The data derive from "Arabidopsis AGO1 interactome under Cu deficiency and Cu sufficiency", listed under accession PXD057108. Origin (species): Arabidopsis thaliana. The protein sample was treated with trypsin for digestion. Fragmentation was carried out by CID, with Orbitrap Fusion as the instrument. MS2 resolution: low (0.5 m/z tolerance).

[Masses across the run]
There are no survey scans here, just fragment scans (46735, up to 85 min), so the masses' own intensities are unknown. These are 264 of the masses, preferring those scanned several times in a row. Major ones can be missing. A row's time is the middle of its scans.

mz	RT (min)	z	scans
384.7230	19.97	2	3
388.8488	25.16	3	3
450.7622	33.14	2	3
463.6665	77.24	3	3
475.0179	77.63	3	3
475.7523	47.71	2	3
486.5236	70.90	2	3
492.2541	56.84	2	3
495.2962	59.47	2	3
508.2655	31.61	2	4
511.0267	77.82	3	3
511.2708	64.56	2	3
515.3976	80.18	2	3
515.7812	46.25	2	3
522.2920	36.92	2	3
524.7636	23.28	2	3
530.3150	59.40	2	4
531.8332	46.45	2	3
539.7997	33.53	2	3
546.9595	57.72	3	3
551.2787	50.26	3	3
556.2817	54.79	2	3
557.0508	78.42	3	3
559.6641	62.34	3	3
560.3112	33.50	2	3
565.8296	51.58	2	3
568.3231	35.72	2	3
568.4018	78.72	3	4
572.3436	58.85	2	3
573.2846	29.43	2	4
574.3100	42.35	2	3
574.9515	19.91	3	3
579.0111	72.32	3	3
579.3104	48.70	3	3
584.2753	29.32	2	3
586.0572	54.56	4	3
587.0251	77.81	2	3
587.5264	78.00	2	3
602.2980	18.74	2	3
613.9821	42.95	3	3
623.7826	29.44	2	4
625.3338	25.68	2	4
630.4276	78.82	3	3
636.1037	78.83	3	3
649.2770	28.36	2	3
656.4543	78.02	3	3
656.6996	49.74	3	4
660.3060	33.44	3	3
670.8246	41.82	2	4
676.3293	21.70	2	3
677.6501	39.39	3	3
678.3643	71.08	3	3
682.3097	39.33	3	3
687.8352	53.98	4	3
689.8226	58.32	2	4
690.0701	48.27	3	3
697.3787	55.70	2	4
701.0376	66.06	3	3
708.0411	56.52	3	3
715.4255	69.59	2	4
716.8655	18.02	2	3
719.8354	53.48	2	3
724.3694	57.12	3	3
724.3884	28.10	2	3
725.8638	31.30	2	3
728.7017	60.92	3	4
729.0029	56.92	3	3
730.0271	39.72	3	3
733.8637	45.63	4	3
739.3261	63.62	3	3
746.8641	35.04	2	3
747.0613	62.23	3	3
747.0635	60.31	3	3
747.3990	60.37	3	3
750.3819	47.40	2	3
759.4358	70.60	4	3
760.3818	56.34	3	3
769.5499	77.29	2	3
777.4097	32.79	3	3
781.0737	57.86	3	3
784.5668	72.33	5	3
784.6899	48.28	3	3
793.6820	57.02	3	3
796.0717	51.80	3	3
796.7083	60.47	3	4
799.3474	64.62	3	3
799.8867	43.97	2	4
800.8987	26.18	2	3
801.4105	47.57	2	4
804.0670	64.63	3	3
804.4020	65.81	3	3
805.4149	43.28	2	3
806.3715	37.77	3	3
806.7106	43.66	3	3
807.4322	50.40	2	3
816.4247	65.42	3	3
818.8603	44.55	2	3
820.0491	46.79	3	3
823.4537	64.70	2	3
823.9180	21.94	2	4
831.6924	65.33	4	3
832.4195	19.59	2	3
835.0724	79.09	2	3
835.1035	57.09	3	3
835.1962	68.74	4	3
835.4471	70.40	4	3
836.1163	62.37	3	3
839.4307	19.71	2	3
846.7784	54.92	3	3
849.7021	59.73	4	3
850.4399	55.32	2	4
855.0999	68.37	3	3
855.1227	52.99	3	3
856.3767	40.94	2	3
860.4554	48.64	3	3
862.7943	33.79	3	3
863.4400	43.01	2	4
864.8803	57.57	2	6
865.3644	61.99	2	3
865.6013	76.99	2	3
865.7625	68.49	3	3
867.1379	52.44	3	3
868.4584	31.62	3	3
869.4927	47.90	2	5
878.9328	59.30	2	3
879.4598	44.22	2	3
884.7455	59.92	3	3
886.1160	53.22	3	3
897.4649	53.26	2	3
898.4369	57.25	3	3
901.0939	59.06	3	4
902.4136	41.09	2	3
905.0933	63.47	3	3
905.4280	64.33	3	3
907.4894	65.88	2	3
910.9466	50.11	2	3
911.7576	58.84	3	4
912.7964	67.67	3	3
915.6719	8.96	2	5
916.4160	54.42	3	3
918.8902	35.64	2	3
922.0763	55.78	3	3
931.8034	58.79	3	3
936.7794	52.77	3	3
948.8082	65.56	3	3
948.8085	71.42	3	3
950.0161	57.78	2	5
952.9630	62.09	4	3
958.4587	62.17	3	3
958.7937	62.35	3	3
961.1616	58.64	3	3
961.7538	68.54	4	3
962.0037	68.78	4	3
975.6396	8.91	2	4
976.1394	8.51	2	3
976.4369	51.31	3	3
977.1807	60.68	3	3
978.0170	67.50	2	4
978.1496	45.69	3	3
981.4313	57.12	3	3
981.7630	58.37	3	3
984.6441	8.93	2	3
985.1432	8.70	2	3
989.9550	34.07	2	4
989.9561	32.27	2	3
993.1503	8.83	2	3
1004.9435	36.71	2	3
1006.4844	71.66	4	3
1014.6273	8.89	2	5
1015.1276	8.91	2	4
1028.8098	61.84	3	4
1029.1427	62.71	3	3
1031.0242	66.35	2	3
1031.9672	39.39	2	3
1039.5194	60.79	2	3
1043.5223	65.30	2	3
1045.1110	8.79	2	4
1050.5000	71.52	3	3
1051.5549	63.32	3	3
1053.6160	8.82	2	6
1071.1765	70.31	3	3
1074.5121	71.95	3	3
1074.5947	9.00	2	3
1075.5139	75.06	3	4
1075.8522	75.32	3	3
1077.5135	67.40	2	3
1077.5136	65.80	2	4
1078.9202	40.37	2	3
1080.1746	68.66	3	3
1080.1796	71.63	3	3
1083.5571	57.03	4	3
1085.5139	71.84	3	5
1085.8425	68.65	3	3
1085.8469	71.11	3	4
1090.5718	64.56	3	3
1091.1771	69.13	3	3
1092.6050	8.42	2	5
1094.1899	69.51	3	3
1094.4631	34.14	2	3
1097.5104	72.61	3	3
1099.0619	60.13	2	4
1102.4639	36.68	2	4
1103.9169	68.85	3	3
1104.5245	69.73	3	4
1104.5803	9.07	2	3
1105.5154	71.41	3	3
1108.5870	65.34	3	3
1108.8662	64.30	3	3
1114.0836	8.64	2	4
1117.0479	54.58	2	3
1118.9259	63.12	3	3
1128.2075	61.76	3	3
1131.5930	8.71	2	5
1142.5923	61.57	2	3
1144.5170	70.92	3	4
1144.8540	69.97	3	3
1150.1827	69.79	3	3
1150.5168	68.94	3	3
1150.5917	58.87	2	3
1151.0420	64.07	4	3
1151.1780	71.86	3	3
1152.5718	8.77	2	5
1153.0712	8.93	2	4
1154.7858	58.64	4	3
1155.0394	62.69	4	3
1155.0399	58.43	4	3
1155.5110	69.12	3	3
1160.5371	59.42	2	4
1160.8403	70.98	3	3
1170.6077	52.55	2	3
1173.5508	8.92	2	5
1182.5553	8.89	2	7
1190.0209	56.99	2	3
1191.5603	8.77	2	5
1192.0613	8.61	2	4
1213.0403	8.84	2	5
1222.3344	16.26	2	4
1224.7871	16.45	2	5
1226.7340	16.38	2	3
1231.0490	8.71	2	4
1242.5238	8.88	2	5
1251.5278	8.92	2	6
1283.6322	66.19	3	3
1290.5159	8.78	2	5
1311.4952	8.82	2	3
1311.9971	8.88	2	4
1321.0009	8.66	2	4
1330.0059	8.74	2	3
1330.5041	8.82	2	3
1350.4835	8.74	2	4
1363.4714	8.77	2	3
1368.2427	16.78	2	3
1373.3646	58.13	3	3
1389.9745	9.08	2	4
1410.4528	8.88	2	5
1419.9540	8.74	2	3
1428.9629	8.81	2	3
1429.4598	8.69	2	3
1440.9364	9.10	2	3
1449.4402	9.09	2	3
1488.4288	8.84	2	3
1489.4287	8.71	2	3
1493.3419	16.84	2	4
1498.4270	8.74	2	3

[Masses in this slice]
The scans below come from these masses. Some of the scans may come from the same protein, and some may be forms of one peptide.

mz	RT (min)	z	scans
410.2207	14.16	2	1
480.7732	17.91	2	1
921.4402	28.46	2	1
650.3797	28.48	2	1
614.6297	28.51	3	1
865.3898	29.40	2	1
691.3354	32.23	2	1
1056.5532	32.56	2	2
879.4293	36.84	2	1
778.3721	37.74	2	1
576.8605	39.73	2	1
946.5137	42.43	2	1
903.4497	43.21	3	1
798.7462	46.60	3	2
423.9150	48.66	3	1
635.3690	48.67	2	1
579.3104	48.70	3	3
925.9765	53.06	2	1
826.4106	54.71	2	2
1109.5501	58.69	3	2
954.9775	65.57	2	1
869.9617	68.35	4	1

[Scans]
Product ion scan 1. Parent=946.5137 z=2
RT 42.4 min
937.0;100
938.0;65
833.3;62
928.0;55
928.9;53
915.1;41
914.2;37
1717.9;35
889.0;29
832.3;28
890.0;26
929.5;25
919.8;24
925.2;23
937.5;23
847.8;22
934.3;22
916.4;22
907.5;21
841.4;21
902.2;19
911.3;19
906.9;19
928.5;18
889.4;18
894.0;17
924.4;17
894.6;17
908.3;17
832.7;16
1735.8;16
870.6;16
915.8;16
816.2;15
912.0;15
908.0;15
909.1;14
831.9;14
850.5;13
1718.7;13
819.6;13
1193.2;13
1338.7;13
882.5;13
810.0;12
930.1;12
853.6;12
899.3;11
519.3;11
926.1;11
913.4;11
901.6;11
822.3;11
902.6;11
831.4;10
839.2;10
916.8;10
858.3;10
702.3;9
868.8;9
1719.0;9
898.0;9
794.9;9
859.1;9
Putative IDs:
1. RQAVVNPENTFFSVKR	0.90
Protein: Heat shock 70 kDa protein 6, chloroplastic (HSP70-6, Q9STW6) (or a close relative)
Identified fragments: y15²⁺ (868.8), b8 (894.6), prec-H2O²⁺ (937.0), y11 (1338.7), b15 (1717.9), y15 (1735.8)

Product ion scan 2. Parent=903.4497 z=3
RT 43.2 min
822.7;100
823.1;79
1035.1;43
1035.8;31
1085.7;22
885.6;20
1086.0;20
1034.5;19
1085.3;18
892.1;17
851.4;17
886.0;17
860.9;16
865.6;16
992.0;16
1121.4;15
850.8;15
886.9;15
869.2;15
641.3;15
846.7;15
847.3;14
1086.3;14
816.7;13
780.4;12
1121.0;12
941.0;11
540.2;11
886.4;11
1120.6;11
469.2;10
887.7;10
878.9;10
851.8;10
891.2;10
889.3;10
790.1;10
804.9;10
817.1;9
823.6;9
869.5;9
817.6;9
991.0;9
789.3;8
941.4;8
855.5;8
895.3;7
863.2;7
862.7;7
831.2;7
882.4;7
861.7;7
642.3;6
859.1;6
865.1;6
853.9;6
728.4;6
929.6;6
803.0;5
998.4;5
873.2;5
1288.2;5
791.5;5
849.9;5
Putative IDs:
1. AGDPQATSTASNSGVSVGQKPFVPSYR	0.90
Protein: TOM1-like protein 6 (TOL6, O80910)
Identified fragments: b5 (469.2), b6 (540.2), b7 (641.3), b7 M+1 (642.3), b8 (728.4), y15²⁺ (804.9), y24³⁺ (822.7), y7 (865.6), b10-H2O (882.4), y19²⁺ (991.0), y20²⁺ (1034.5), b22-H2O²⁺ (1035.8), y21²⁺ or b23-H2O²⁺ (1085.3), y22²⁺ (1121.0)

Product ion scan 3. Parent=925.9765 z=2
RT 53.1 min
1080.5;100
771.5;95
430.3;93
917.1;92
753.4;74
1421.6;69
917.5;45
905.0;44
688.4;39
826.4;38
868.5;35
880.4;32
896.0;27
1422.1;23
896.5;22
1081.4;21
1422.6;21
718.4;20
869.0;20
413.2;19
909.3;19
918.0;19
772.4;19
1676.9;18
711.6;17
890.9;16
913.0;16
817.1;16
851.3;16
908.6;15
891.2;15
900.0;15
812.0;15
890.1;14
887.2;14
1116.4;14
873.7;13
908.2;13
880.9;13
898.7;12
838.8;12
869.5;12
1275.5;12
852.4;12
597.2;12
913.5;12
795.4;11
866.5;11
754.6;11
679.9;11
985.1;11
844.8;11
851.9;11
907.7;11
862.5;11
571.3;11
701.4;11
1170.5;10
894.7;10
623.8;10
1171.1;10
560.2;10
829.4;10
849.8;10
Putative IDs:
1. AKFEELC(+57.02)SDLLDRVR	0.99
Protein: Heat shock 70 kDa protein 6, chloroplastic (HSP70-6, Q9STW6)
Identified fragments: y3 (430.3), y10²⁺ (623.8), y11²⁺ (688.4), b6-NH3 (701.4), b12²⁺ (711.6), b6 (718.4), y6 (771.5), y6 M+1 (772.4), y13²⁺ (826.4), prec-H2O²⁺ (917.1), b9 (1080.5), b9 M+1 (1081.4), b12 (1421.6), b14 (1676.9)

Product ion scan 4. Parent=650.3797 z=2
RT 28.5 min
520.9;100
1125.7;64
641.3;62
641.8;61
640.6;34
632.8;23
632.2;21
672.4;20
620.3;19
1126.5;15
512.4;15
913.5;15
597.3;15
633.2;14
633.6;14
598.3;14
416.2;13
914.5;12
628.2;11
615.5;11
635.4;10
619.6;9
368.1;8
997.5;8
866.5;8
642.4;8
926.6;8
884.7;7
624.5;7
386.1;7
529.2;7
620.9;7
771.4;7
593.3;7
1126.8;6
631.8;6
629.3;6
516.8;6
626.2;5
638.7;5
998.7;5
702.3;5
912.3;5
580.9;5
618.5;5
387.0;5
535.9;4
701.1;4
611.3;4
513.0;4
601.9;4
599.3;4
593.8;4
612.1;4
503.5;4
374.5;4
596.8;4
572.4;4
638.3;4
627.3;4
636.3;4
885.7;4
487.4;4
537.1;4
Putative IDs:
1. SGDRLVGQIAKR	0.99
Protein: Heat shock 70 kDa protein 6, chloroplastic (HSP70-6, Q9STW6)
Identified fragments: b4 (416.2), y4 (487.4), b5-NH3 (512.4), y9²⁺ (520.9), b5 (529.2), y5-H2O (597.3), b6-NH3 (611.3), y5 (615.5), b6 (628.2), b6 M+1 (629.3), prec-H2O²⁺ (641.3), y6 (672.4), y7 (771.4), b9 (926.6), b10 (997.5), b10 M+1 (998.7), b11 (1125.7)

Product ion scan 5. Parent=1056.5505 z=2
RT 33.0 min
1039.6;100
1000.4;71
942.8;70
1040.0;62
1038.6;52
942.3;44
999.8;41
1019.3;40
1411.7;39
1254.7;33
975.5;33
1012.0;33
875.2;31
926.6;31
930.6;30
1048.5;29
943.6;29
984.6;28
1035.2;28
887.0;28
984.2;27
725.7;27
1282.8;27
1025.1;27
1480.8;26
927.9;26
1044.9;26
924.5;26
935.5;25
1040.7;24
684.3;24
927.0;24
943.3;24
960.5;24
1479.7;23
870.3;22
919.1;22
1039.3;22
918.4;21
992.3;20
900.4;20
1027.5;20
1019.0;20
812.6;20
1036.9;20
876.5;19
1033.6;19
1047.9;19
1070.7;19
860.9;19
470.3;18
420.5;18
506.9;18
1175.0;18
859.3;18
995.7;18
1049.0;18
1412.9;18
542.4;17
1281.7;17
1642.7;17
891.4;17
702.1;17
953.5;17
Putative IDs:
1. VVRDENNNVKLEC(+57.02)PAINK	0.90
Protein: Heat shock 70 kDa protein 6, chloroplastic (HSP70-6, Q9STW6)
Identified fragments: b4 (470.3), y5 (542.4), y6-H2O (684.3), y6 (702.1), b8-NH3 (924.5), b16²⁺ or y8-H2O (926.6), prec-H2O²⁺ (1047.9), b11 (1281.7), y14 (1642.7)

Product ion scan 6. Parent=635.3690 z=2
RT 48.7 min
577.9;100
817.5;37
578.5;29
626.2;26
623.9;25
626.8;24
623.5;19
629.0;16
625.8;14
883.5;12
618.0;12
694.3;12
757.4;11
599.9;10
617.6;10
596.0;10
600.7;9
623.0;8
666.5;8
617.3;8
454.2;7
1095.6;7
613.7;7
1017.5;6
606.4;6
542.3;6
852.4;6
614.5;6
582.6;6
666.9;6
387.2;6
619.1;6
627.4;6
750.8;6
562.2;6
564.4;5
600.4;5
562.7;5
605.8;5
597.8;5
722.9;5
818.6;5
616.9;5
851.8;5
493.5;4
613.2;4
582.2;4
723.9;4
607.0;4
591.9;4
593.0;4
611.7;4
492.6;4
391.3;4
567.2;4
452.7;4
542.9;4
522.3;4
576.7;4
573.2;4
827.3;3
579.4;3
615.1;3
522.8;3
Putative IDs:
1. DAGRIAGLEVLR	0.98
Protein: Heat shock 70 kDa protein 6, chloroplastic (HSP70-6, Q9STW6) (or a close relative)
Identified fragments: y3 (387.2), b6-NH3 (567.2), y11²⁺ (577.9), prec-H2O²⁺ (626.2), y7 (757.4), b9 (883.5), b11 (1095.6)

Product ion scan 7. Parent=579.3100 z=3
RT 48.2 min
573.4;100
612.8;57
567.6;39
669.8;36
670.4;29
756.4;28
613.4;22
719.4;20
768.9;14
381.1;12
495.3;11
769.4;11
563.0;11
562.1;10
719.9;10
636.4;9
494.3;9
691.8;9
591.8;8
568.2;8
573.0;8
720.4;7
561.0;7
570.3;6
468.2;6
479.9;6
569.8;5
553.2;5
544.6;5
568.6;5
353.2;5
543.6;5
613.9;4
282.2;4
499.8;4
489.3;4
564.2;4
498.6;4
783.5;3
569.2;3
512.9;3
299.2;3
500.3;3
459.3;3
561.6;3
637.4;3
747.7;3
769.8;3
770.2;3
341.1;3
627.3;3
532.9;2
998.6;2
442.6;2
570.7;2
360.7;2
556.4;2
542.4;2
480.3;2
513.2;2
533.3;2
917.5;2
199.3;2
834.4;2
Putative IDs:
1. QAVVNPENTFFSVKR	0.99
Protein: Heat shock 70 kDa protein 6, chloroplastic (HSP70-6, Q9STW6) (or a close relative)
Identified fragments: b3-NH3 (282.2), b3 (299.2), b4-NH3 (381.1), y4 (489.3), b5-H2O (494.3), b5-NH3 (495.3), y8²⁺ (499.8), prec-H2O³⁺ (573.4), y10²⁺ (612.8), y5 (636.4), y5 M+1 (637.4), y11²⁺ (669.8), y12²⁺ (719.4), y13²⁺ (768.9), y6 (783.5), b8-H2O (834.4), y8 (998.6)

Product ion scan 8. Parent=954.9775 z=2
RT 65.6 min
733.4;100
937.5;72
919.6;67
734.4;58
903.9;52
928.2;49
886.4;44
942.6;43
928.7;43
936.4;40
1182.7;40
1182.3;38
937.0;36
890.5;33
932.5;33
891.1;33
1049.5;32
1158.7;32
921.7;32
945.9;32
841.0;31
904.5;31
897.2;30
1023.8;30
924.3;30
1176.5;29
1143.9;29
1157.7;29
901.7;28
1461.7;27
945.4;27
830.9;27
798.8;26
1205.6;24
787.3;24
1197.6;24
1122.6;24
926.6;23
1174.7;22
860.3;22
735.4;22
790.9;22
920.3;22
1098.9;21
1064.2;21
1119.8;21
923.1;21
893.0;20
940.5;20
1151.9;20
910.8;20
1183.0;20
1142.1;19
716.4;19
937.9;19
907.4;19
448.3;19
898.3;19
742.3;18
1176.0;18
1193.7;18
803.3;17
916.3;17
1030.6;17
Putative IDs:
1. (+42.01)-MEGTGVVAVYGNGAITEAK	0.90
Protein: Pyridoxal 5'-phosphate synthase subunit PDX1.3 (PDX13, Q8L940)
Identified fragments: y4 (448.3), b7 (716.4), b8 (787.3), y8 (803.3), y9 (860.3), b9 (886.4), prec-H2O²⁺ (945.9), b10 (1049.5), y11 (1122.6), y12 (1193.7), b15 (1461.7)

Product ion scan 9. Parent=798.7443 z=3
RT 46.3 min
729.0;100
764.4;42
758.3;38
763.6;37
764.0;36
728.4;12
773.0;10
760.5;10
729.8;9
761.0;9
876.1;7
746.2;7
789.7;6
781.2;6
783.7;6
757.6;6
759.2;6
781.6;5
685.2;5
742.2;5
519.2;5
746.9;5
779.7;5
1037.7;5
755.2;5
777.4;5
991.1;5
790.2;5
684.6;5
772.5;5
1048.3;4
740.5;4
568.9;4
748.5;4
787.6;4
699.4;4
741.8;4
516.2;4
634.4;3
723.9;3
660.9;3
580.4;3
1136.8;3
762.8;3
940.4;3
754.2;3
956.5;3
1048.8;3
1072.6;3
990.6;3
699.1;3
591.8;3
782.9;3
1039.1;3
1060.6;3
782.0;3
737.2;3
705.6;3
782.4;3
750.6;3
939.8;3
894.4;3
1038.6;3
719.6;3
Putative IDs:
1. DAIDTKNQADSVVYQTEKQLK	0.99
Protein: Heat shock 70 kDa protein 6, chloroplastic (HSP70-6, Q9STW6) (or a close relative)
Identified fragments: y6-H2O (728.4), b7 (758.3), b7 M+1 (759.2), y20³⁺ (760.5), b14²⁺ (761.0), y8 (1037.7), y8 M+1 (1038.6), b10 (1072.6), y9 (1136.8)

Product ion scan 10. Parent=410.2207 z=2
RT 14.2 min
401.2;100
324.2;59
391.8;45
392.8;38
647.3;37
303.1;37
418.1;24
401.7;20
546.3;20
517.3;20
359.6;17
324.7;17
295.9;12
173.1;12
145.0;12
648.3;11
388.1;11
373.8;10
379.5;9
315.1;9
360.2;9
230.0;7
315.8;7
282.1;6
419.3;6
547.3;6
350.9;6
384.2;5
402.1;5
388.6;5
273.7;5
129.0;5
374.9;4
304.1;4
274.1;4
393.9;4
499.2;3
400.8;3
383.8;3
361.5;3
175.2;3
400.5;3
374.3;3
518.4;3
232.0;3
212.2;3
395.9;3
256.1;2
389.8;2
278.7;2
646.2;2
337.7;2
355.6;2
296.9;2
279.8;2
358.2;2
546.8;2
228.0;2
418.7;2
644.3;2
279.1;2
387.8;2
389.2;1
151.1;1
Putative IDs:
1. TATKDAGR	0.99
Protein: Heat shock 70 kDa protein 6, chloroplastic (HSP70-6, Q9STW6) (or a close relative)
Identified fragments: a2 (145.0), b2 (173.1), y1 (175.2), b3-H2O (256.1), b3 (274.1), y3 (303.1), y6²⁺ (324.2), y7²⁺ (359.6), b4-H2O (384.2), prec-H2O²⁺ (401.2), y4 (418.1), b5-H2O (499.2), b5 (517.3), b5 M+1 (518.4), y5 (546.3), y6 (647.3), y6 M+1 (648.3)

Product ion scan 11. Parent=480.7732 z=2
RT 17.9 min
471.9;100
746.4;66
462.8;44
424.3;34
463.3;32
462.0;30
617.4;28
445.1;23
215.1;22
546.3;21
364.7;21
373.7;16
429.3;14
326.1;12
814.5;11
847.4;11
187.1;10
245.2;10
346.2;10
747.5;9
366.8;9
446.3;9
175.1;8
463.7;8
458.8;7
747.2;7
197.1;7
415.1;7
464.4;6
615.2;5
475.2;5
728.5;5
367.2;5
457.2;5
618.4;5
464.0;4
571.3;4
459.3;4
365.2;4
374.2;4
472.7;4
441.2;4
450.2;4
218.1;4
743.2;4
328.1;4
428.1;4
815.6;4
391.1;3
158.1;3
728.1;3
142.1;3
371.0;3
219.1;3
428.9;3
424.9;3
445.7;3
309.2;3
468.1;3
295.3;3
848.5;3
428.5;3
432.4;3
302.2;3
Putative IDs:
1. LTEAAEKAK	0.99
Protein: Heat shock 70 kDa protein 6, chloroplastic (HSP70-6, Q9STW6) (or a close relative)
Identified fragments: a2 (187.1), b2-H2O (197.1), b2 (215.1), y2 (218.1), y6²⁺ (309.2), b3-H2O (326.1), y3 (346.2), y7-H2O²⁺ (364.7), y7²⁺ (373.7), y8²⁺ (424.3), y4-H2O (457.2), prec-H2O²⁺ (471.9), y5 (546.3), b6 (615.2), y6 (617.4), y6 M+1 (618.4), y7 (746.4), b8 (814.5), b8 M+1 (815.6), y8 (847.4), y8 M+1 (848.5)

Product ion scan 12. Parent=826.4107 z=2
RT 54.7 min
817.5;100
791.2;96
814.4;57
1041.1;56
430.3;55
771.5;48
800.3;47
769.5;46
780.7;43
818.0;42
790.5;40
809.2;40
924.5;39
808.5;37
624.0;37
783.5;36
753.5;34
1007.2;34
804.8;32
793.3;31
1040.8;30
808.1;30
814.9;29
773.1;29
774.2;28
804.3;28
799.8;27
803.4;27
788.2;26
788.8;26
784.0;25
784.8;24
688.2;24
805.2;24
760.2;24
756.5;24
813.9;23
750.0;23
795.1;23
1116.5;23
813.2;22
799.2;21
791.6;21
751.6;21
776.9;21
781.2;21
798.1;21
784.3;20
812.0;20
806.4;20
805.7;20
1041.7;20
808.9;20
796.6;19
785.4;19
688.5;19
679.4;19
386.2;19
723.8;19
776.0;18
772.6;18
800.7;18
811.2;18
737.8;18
Against scan 3, this peptide measures about 199.13 Da lighter. Recurring here: that scan's y3, y6, y10²⁺ and y11²⁺.
Putative IDs:
1. FEELC(+57.02)SDLLDRVR	0.90
Protein: Heat shock 70 kDa protein 6, chloroplastic (HSP70-6, Q9STW6) (or a close relative)
Identified fragments: y3 (430.3), y10²⁺ (624.0), b5 (679.4), y11²⁺ (688.5), y6 (771.5), y6 M+1 (772.6), prec-H2O²⁺ (817.5)

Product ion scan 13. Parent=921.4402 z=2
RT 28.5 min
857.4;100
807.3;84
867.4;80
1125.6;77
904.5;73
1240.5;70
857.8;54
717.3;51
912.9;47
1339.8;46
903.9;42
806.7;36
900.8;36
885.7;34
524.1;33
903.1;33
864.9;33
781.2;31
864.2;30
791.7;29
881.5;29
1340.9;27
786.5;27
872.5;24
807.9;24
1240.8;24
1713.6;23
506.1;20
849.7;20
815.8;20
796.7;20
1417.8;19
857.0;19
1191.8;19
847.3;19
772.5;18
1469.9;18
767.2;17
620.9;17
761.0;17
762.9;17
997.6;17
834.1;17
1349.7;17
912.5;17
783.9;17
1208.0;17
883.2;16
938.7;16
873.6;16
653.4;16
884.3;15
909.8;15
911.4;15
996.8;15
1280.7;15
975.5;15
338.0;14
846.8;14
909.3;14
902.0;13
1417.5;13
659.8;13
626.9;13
Putative IDs:
1. KMNEVDEESKQVSYR	0.99
Protein: Heat shock 70 kDa protein 6, chloroplastic (HSP70-6, Q9STW6)
Identified fragments: y2 (338.0), y4-H2O (506.1), y4 (524.1), y10²⁺ (620.9), b11²⁺ (659.8), b6 (717.3), y13²⁺ (791.7), y14²⁺ (857.4), y7 (867.4), prec-H2O²⁺ (912.5), b8 (975.5), y9 (1125.6), y10 (1240.5), y11 (1339.8), y11 M+1 (1340.9), b12 (1417.8), y14 (1713.6)

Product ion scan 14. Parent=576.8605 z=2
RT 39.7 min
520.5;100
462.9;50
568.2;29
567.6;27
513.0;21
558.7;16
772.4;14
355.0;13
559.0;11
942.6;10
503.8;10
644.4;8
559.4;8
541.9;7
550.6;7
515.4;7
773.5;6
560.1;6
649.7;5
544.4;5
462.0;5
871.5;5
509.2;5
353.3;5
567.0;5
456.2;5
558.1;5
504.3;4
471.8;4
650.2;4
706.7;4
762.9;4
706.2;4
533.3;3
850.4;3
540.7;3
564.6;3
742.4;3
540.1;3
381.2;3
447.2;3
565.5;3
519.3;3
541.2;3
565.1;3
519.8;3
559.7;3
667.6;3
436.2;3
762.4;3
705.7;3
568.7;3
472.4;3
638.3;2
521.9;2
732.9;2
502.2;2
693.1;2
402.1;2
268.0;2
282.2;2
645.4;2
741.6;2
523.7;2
Putative IDs:
1. IPAVQELVRK	0.99
Protein: Heat shock 70 kDa protein 6, chloroplastic (HSP70-6, Q9STW6)
Identified fragments: b3 (282.2), a4 (353.3), b4 (381.2), y8-H2O²⁺ (462.9), b9²⁺ (503.8), b5 (509.2), y4 (515.4), y9²⁺ (520.5), prec-H2O²⁺ (567.6), b6 (638.3), y5 (644.4), y5 M+1 (645.4), y6 (772.4), y6 M+1 (773.5), b8 (850.4), y7 (871.5), y8 (942.6)

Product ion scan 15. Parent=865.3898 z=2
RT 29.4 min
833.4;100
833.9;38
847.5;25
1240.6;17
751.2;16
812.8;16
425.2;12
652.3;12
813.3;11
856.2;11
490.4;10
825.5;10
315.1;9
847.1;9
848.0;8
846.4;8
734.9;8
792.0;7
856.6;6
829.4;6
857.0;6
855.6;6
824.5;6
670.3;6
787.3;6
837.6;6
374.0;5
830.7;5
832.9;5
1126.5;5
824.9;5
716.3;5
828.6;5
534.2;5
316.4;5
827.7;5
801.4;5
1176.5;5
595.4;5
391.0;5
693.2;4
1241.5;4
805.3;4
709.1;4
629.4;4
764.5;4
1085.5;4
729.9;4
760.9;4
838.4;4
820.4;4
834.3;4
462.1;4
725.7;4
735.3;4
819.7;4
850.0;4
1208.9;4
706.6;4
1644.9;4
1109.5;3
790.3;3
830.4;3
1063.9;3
Putative IDs:
1. M(+15.99)NEVDEESKQVSYR	0.90
Protein: Heat shock 70 kDa protein 6, chloroplastic (HSP70-6, Q9STW6)
Identified fragments: b3-NH3 (374.0), b3 (391.0), y3 (425.2), a4 (462.1), b4 (490.4), y5 (652.3), b6-H2O (716.3), y12²⁺ (734.9), y13²⁺ (792.0), b7-NH3 (846.4), prec-H2O²⁺ (856.2), y10 (1240.6), y10 M+1 (1241.5)

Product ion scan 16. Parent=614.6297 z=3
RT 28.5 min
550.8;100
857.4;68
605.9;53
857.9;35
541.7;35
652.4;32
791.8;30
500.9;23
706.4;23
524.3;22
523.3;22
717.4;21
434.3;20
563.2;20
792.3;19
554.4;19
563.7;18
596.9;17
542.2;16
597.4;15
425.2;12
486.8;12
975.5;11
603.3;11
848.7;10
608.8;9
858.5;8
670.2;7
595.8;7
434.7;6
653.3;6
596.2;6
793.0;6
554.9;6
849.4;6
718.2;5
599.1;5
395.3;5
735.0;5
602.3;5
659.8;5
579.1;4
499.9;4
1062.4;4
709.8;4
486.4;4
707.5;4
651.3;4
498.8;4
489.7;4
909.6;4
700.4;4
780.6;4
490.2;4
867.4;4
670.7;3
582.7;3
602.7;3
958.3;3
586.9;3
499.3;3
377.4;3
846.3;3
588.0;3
The same neutral mass as scan 13, at another charge and at about the same time. Shared peaks include that scan's b6, b8, y4, y13²⁺ and y14²⁺.
Putative IDs:
1. KMNEVDEESKQVSYR	0.99
Protein: Heat shock 70 kDa protein 6, chloroplastic (HSP70-6, Q9STW6)
Identified fragments: y3 (425.2), y7²⁺ (434.3), y8²⁺ (498.8), y4 (524.3), y9-H2O²⁺ (554.4), y9²⁺ (563.2), b10²⁺ (595.8), b5 (602.3), prec-H2O³⁺ (608.8), y5 (652.4), y5 M+1 (653.3), b6 (717.4), b6 M+1 (718.2), y12²⁺ (735.0), y13²⁺ (791.8), y14²⁺ (857.4), b8 (975.5), b9 (1062.4)

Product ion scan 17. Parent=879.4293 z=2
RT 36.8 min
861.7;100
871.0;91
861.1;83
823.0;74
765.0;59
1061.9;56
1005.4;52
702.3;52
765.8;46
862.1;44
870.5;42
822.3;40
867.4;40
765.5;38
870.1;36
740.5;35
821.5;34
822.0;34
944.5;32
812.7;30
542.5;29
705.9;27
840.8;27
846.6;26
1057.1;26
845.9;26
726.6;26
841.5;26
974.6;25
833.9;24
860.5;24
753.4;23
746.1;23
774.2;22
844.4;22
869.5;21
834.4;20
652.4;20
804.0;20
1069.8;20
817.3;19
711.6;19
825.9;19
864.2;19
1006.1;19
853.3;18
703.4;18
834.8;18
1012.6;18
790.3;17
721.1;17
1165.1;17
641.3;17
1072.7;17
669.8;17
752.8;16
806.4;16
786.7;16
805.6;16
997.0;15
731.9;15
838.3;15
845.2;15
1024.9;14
Putative IDs:
1. DENNNVKLEC(+57.02)PAINK	0.90
Protein: Heat shock 70 kDa protein 6, chloroplastic (HSP70-6, Q9STW6)
Identified fragments: y5 (542.5), y6 (702.3), y6 M+1 (703.4), y14²⁺ (822.0), prec-H2O²⁺ (870.5), y8 (944.5), y9 (1072.7)

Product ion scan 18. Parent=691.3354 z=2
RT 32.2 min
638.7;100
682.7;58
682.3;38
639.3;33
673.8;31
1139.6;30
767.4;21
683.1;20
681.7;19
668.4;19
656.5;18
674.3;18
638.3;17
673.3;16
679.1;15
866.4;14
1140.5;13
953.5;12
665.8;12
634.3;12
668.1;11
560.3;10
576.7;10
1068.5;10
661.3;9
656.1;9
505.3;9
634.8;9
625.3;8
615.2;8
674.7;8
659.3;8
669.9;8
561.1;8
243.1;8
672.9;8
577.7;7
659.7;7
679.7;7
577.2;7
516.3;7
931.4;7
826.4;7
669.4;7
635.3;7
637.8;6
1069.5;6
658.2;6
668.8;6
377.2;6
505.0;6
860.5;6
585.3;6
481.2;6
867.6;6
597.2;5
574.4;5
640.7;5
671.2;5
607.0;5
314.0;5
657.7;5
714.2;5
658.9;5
Putative IDs:
1. NQADSVVYQTEK	0.99
Protein: Heat shock 70 kDa protein 6, chloroplastic (HSP70-6, Q9STW6) (or a close relative)
Identified fragments: b2 (243.1), b3 (314.0), y3 (377.2), y4 (505.3), b5 (516.3), b6-H2O (597.2), b6 (615.2), y11²⁺ (634.3), y5 (668.4), prec-H2O²⁺ (682.7), b7 (714.2), y6 (767.4), y7 (866.4), y8 (953.5), y9 (1068.5), y9 M+1 (1069.5), y10 (1139.6), y10 M+1 (1140.5)

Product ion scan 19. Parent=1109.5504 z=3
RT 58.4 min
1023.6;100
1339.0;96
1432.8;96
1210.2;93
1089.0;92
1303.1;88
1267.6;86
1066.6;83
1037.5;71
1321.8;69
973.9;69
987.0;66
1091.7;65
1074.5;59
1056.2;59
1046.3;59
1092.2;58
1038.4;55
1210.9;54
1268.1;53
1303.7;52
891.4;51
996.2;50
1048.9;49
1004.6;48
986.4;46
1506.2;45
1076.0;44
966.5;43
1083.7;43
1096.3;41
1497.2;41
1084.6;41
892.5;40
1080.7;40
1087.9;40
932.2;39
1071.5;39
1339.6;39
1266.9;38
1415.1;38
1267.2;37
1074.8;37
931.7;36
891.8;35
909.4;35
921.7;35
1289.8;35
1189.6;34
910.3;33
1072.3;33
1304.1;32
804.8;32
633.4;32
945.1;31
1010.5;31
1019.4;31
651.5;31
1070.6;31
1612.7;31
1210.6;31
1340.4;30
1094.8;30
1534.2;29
Putative IDs:
1. SEVFSTAADGQTSVEIN(+0.98)VLQGEREFVRDNK	0.15
2. SEVFSTAADGQTSVEINVLQ(+0.98)GEREFVRDNK	0.15
3. SEVFSTAADGQTSVEINVLQGEREFVRDN(+0.98)K	0.10
Too few site-determining ions to place the modification firmly.
Protein: Heat shock 70 kDa protein 6, chloroplastic (HSP70-6, Q9STW6) (or a close relative), if the peptide is right
Identified fragments (first sequence): y15²⁺ (909.4), y16²⁺ (973.9), y17²⁺ (1023.6), y21²⁺ (1210.2), y22²⁺ (1267.6), y23²⁺ (1303.1), y24²⁺ (1339.0), y26²⁺ (1432.8), y27²⁺ (1506.2), b28²⁺ (1534.2)

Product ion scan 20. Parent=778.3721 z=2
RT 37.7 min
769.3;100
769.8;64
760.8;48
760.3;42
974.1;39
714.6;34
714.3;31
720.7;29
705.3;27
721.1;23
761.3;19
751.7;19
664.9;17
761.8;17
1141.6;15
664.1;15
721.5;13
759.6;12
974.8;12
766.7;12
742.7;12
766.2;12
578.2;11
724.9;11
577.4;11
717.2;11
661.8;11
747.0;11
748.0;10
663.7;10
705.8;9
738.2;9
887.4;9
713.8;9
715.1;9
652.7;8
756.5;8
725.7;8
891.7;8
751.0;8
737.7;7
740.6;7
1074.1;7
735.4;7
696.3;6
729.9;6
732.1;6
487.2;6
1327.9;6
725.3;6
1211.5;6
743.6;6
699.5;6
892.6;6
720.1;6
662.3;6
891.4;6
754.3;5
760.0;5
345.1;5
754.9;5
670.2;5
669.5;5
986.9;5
Putative IDs:
1. ANASASYTDTSALAGR	0.90
Protein: TOM1-like protein 6 (TOL6, O80910)
Identified fragments: y5 (487.2), y15²⁺ (742.7), b8 (766.2), prec-H2O²⁺ (769.3), y9 (891.4), y11 (1141.6)

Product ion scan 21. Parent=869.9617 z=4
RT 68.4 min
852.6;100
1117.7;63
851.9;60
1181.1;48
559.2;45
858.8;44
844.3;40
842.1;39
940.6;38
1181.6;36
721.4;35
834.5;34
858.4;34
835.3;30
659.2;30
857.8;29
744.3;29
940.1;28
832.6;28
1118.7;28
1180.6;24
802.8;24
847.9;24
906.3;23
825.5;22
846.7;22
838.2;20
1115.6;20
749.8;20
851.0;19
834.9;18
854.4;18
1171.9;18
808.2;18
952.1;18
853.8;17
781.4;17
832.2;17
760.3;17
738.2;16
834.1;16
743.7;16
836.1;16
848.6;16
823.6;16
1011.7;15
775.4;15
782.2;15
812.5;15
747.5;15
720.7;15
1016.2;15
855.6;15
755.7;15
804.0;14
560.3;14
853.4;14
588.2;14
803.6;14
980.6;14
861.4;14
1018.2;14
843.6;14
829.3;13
Putative IDs:
1. LTEAAEKAKIELSSLTQTNMSLPFITATADGPK	0.90
Protein: Heat shock 70 kDa protein 6, chloroplastic (HSP70-6, Q9STW6) (or a close relative)
Identified fragments: y6 (588.2), y8 (760.3), y16²⁺ (832.6), b16-H2O²⁺ (834.5), b16²⁺ (843.6), b26³⁺ (940.6), y11 (1117.7), y11 M+1 (1118.7), b22²⁺ (1181.1)

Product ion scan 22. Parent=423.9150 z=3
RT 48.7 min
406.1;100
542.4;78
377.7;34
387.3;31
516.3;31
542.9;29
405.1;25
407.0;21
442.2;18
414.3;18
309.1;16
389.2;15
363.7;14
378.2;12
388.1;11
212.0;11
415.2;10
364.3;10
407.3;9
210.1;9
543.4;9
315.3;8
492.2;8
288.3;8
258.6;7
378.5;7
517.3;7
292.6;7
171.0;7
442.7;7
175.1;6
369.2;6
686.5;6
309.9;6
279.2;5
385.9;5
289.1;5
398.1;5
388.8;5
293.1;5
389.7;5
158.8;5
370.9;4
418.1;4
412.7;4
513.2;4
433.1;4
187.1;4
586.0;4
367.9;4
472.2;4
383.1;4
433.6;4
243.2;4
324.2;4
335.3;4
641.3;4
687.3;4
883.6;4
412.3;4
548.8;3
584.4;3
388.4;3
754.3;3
Putative IDs:
1. DAGRIAGLEVLR	0.99
Protein: Heat shock 70 kDa protein 6, chloroplastic (HSP70-6, Q9STW6) (or a close relative)
Identified fragments: y1 (175.1), b2 (187.1), y2 (288.3), y5²⁺ (315.3), b8²⁺ (377.7), b4-NH3 (383.1), y3 (387.3), y3 M+1 (388.1), b9²⁺ (442.2), b10²⁺ (492.2), b5 (513.2), y4 (516.3), y4 M+1 (517.3), y10²⁺ (542.4), b6 (584.4), b7 (641.3), y6 (686.5), b8 (754.3), b9 (883.6)

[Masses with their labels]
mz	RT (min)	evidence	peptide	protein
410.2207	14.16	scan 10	TATKDAGR	HSP70-6 (or a close relative)
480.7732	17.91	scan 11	LTEAAEKAK	HSP70-6 (or a close relative)
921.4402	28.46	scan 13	KMNEVDEESKQVSYR	HSP70-6
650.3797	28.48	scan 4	SGDRLVGQIAKR	HSP70-6
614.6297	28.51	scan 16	KMNEVDEESKQVSYR	HSP70-6
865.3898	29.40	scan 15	M(+15.99)NEVDEESKQVSYR	HSP70-6
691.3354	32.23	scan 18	NQADSVVYQTEK	HSP70-6 (or a close relative)
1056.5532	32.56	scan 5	VVRDENNNVKLEC(+57.02)PAINK	HSP70-6
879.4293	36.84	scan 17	DENNNVKLEC(+57.02)PAINK	HSP70-6
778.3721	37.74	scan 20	ANASASYTDTSALAGR	TOL6
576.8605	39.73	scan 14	IPAVQELVRK	HSP70-6
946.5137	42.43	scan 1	RQAVVNPENTFFSVKR	HSP70-6 (or a close relative)
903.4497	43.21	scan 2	AGDPQATSTASNSGVSVGQKPFVPSYR	TOL6
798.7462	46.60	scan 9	DAIDTKNQADSVVYQTEKQLK	HSP70-6 (or a close relative)
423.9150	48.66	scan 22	DAGRIAGLEVLR	HSP70-6 (or a close relative)
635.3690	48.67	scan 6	DAGRIAGLEVLR	HSP70-6 (or a close relative)
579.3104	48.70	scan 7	QAVVNPENTFFSVKR	HSP70-6 (or a close relative)
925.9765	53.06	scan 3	AKFEELC(+57.02)SDLLDRVR	HSP70-6
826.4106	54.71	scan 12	FEELC(+57.02)SDLLDRVR	HSP70-6 (or a close relative)
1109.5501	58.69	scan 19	SEVFSTAADGQTSVEIN(+0.98)VLQGEREFVRDNK (only a guess)	HSP70-6 (or a close relative), if the peptide is right
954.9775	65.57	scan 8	(+42.01)-MEGTGVVAVYGNGAITEAK	PDX13
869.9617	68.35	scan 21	LTEAAEKAKIELSSLTQTNMSLPFITATADGPK	HSP70-6 (or a close relative)

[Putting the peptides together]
- Scans 1, 3, 4, 5, 6, 7, 9, 10, 11, 12, 13, 14, 15, 16, 17, 18, 21 and 22: 16 peptides of Heat shock 70 kDa protein 6, chloroplastic (HSP70-6, Q9STW6). These scans cover residues 121-147, 152-184, 228-243, 333-365, 374-388, 417-426 and 602-622 of its 718 residues. 9 of the peptides could also come from a close relative. Scan 19 may belong here too.
- Scans 2 and 20: 2 peptides of TOM1-like protein 6 (TOL6, O80910). These scans cover residues 574-589 and 601-627 of its 671 residues.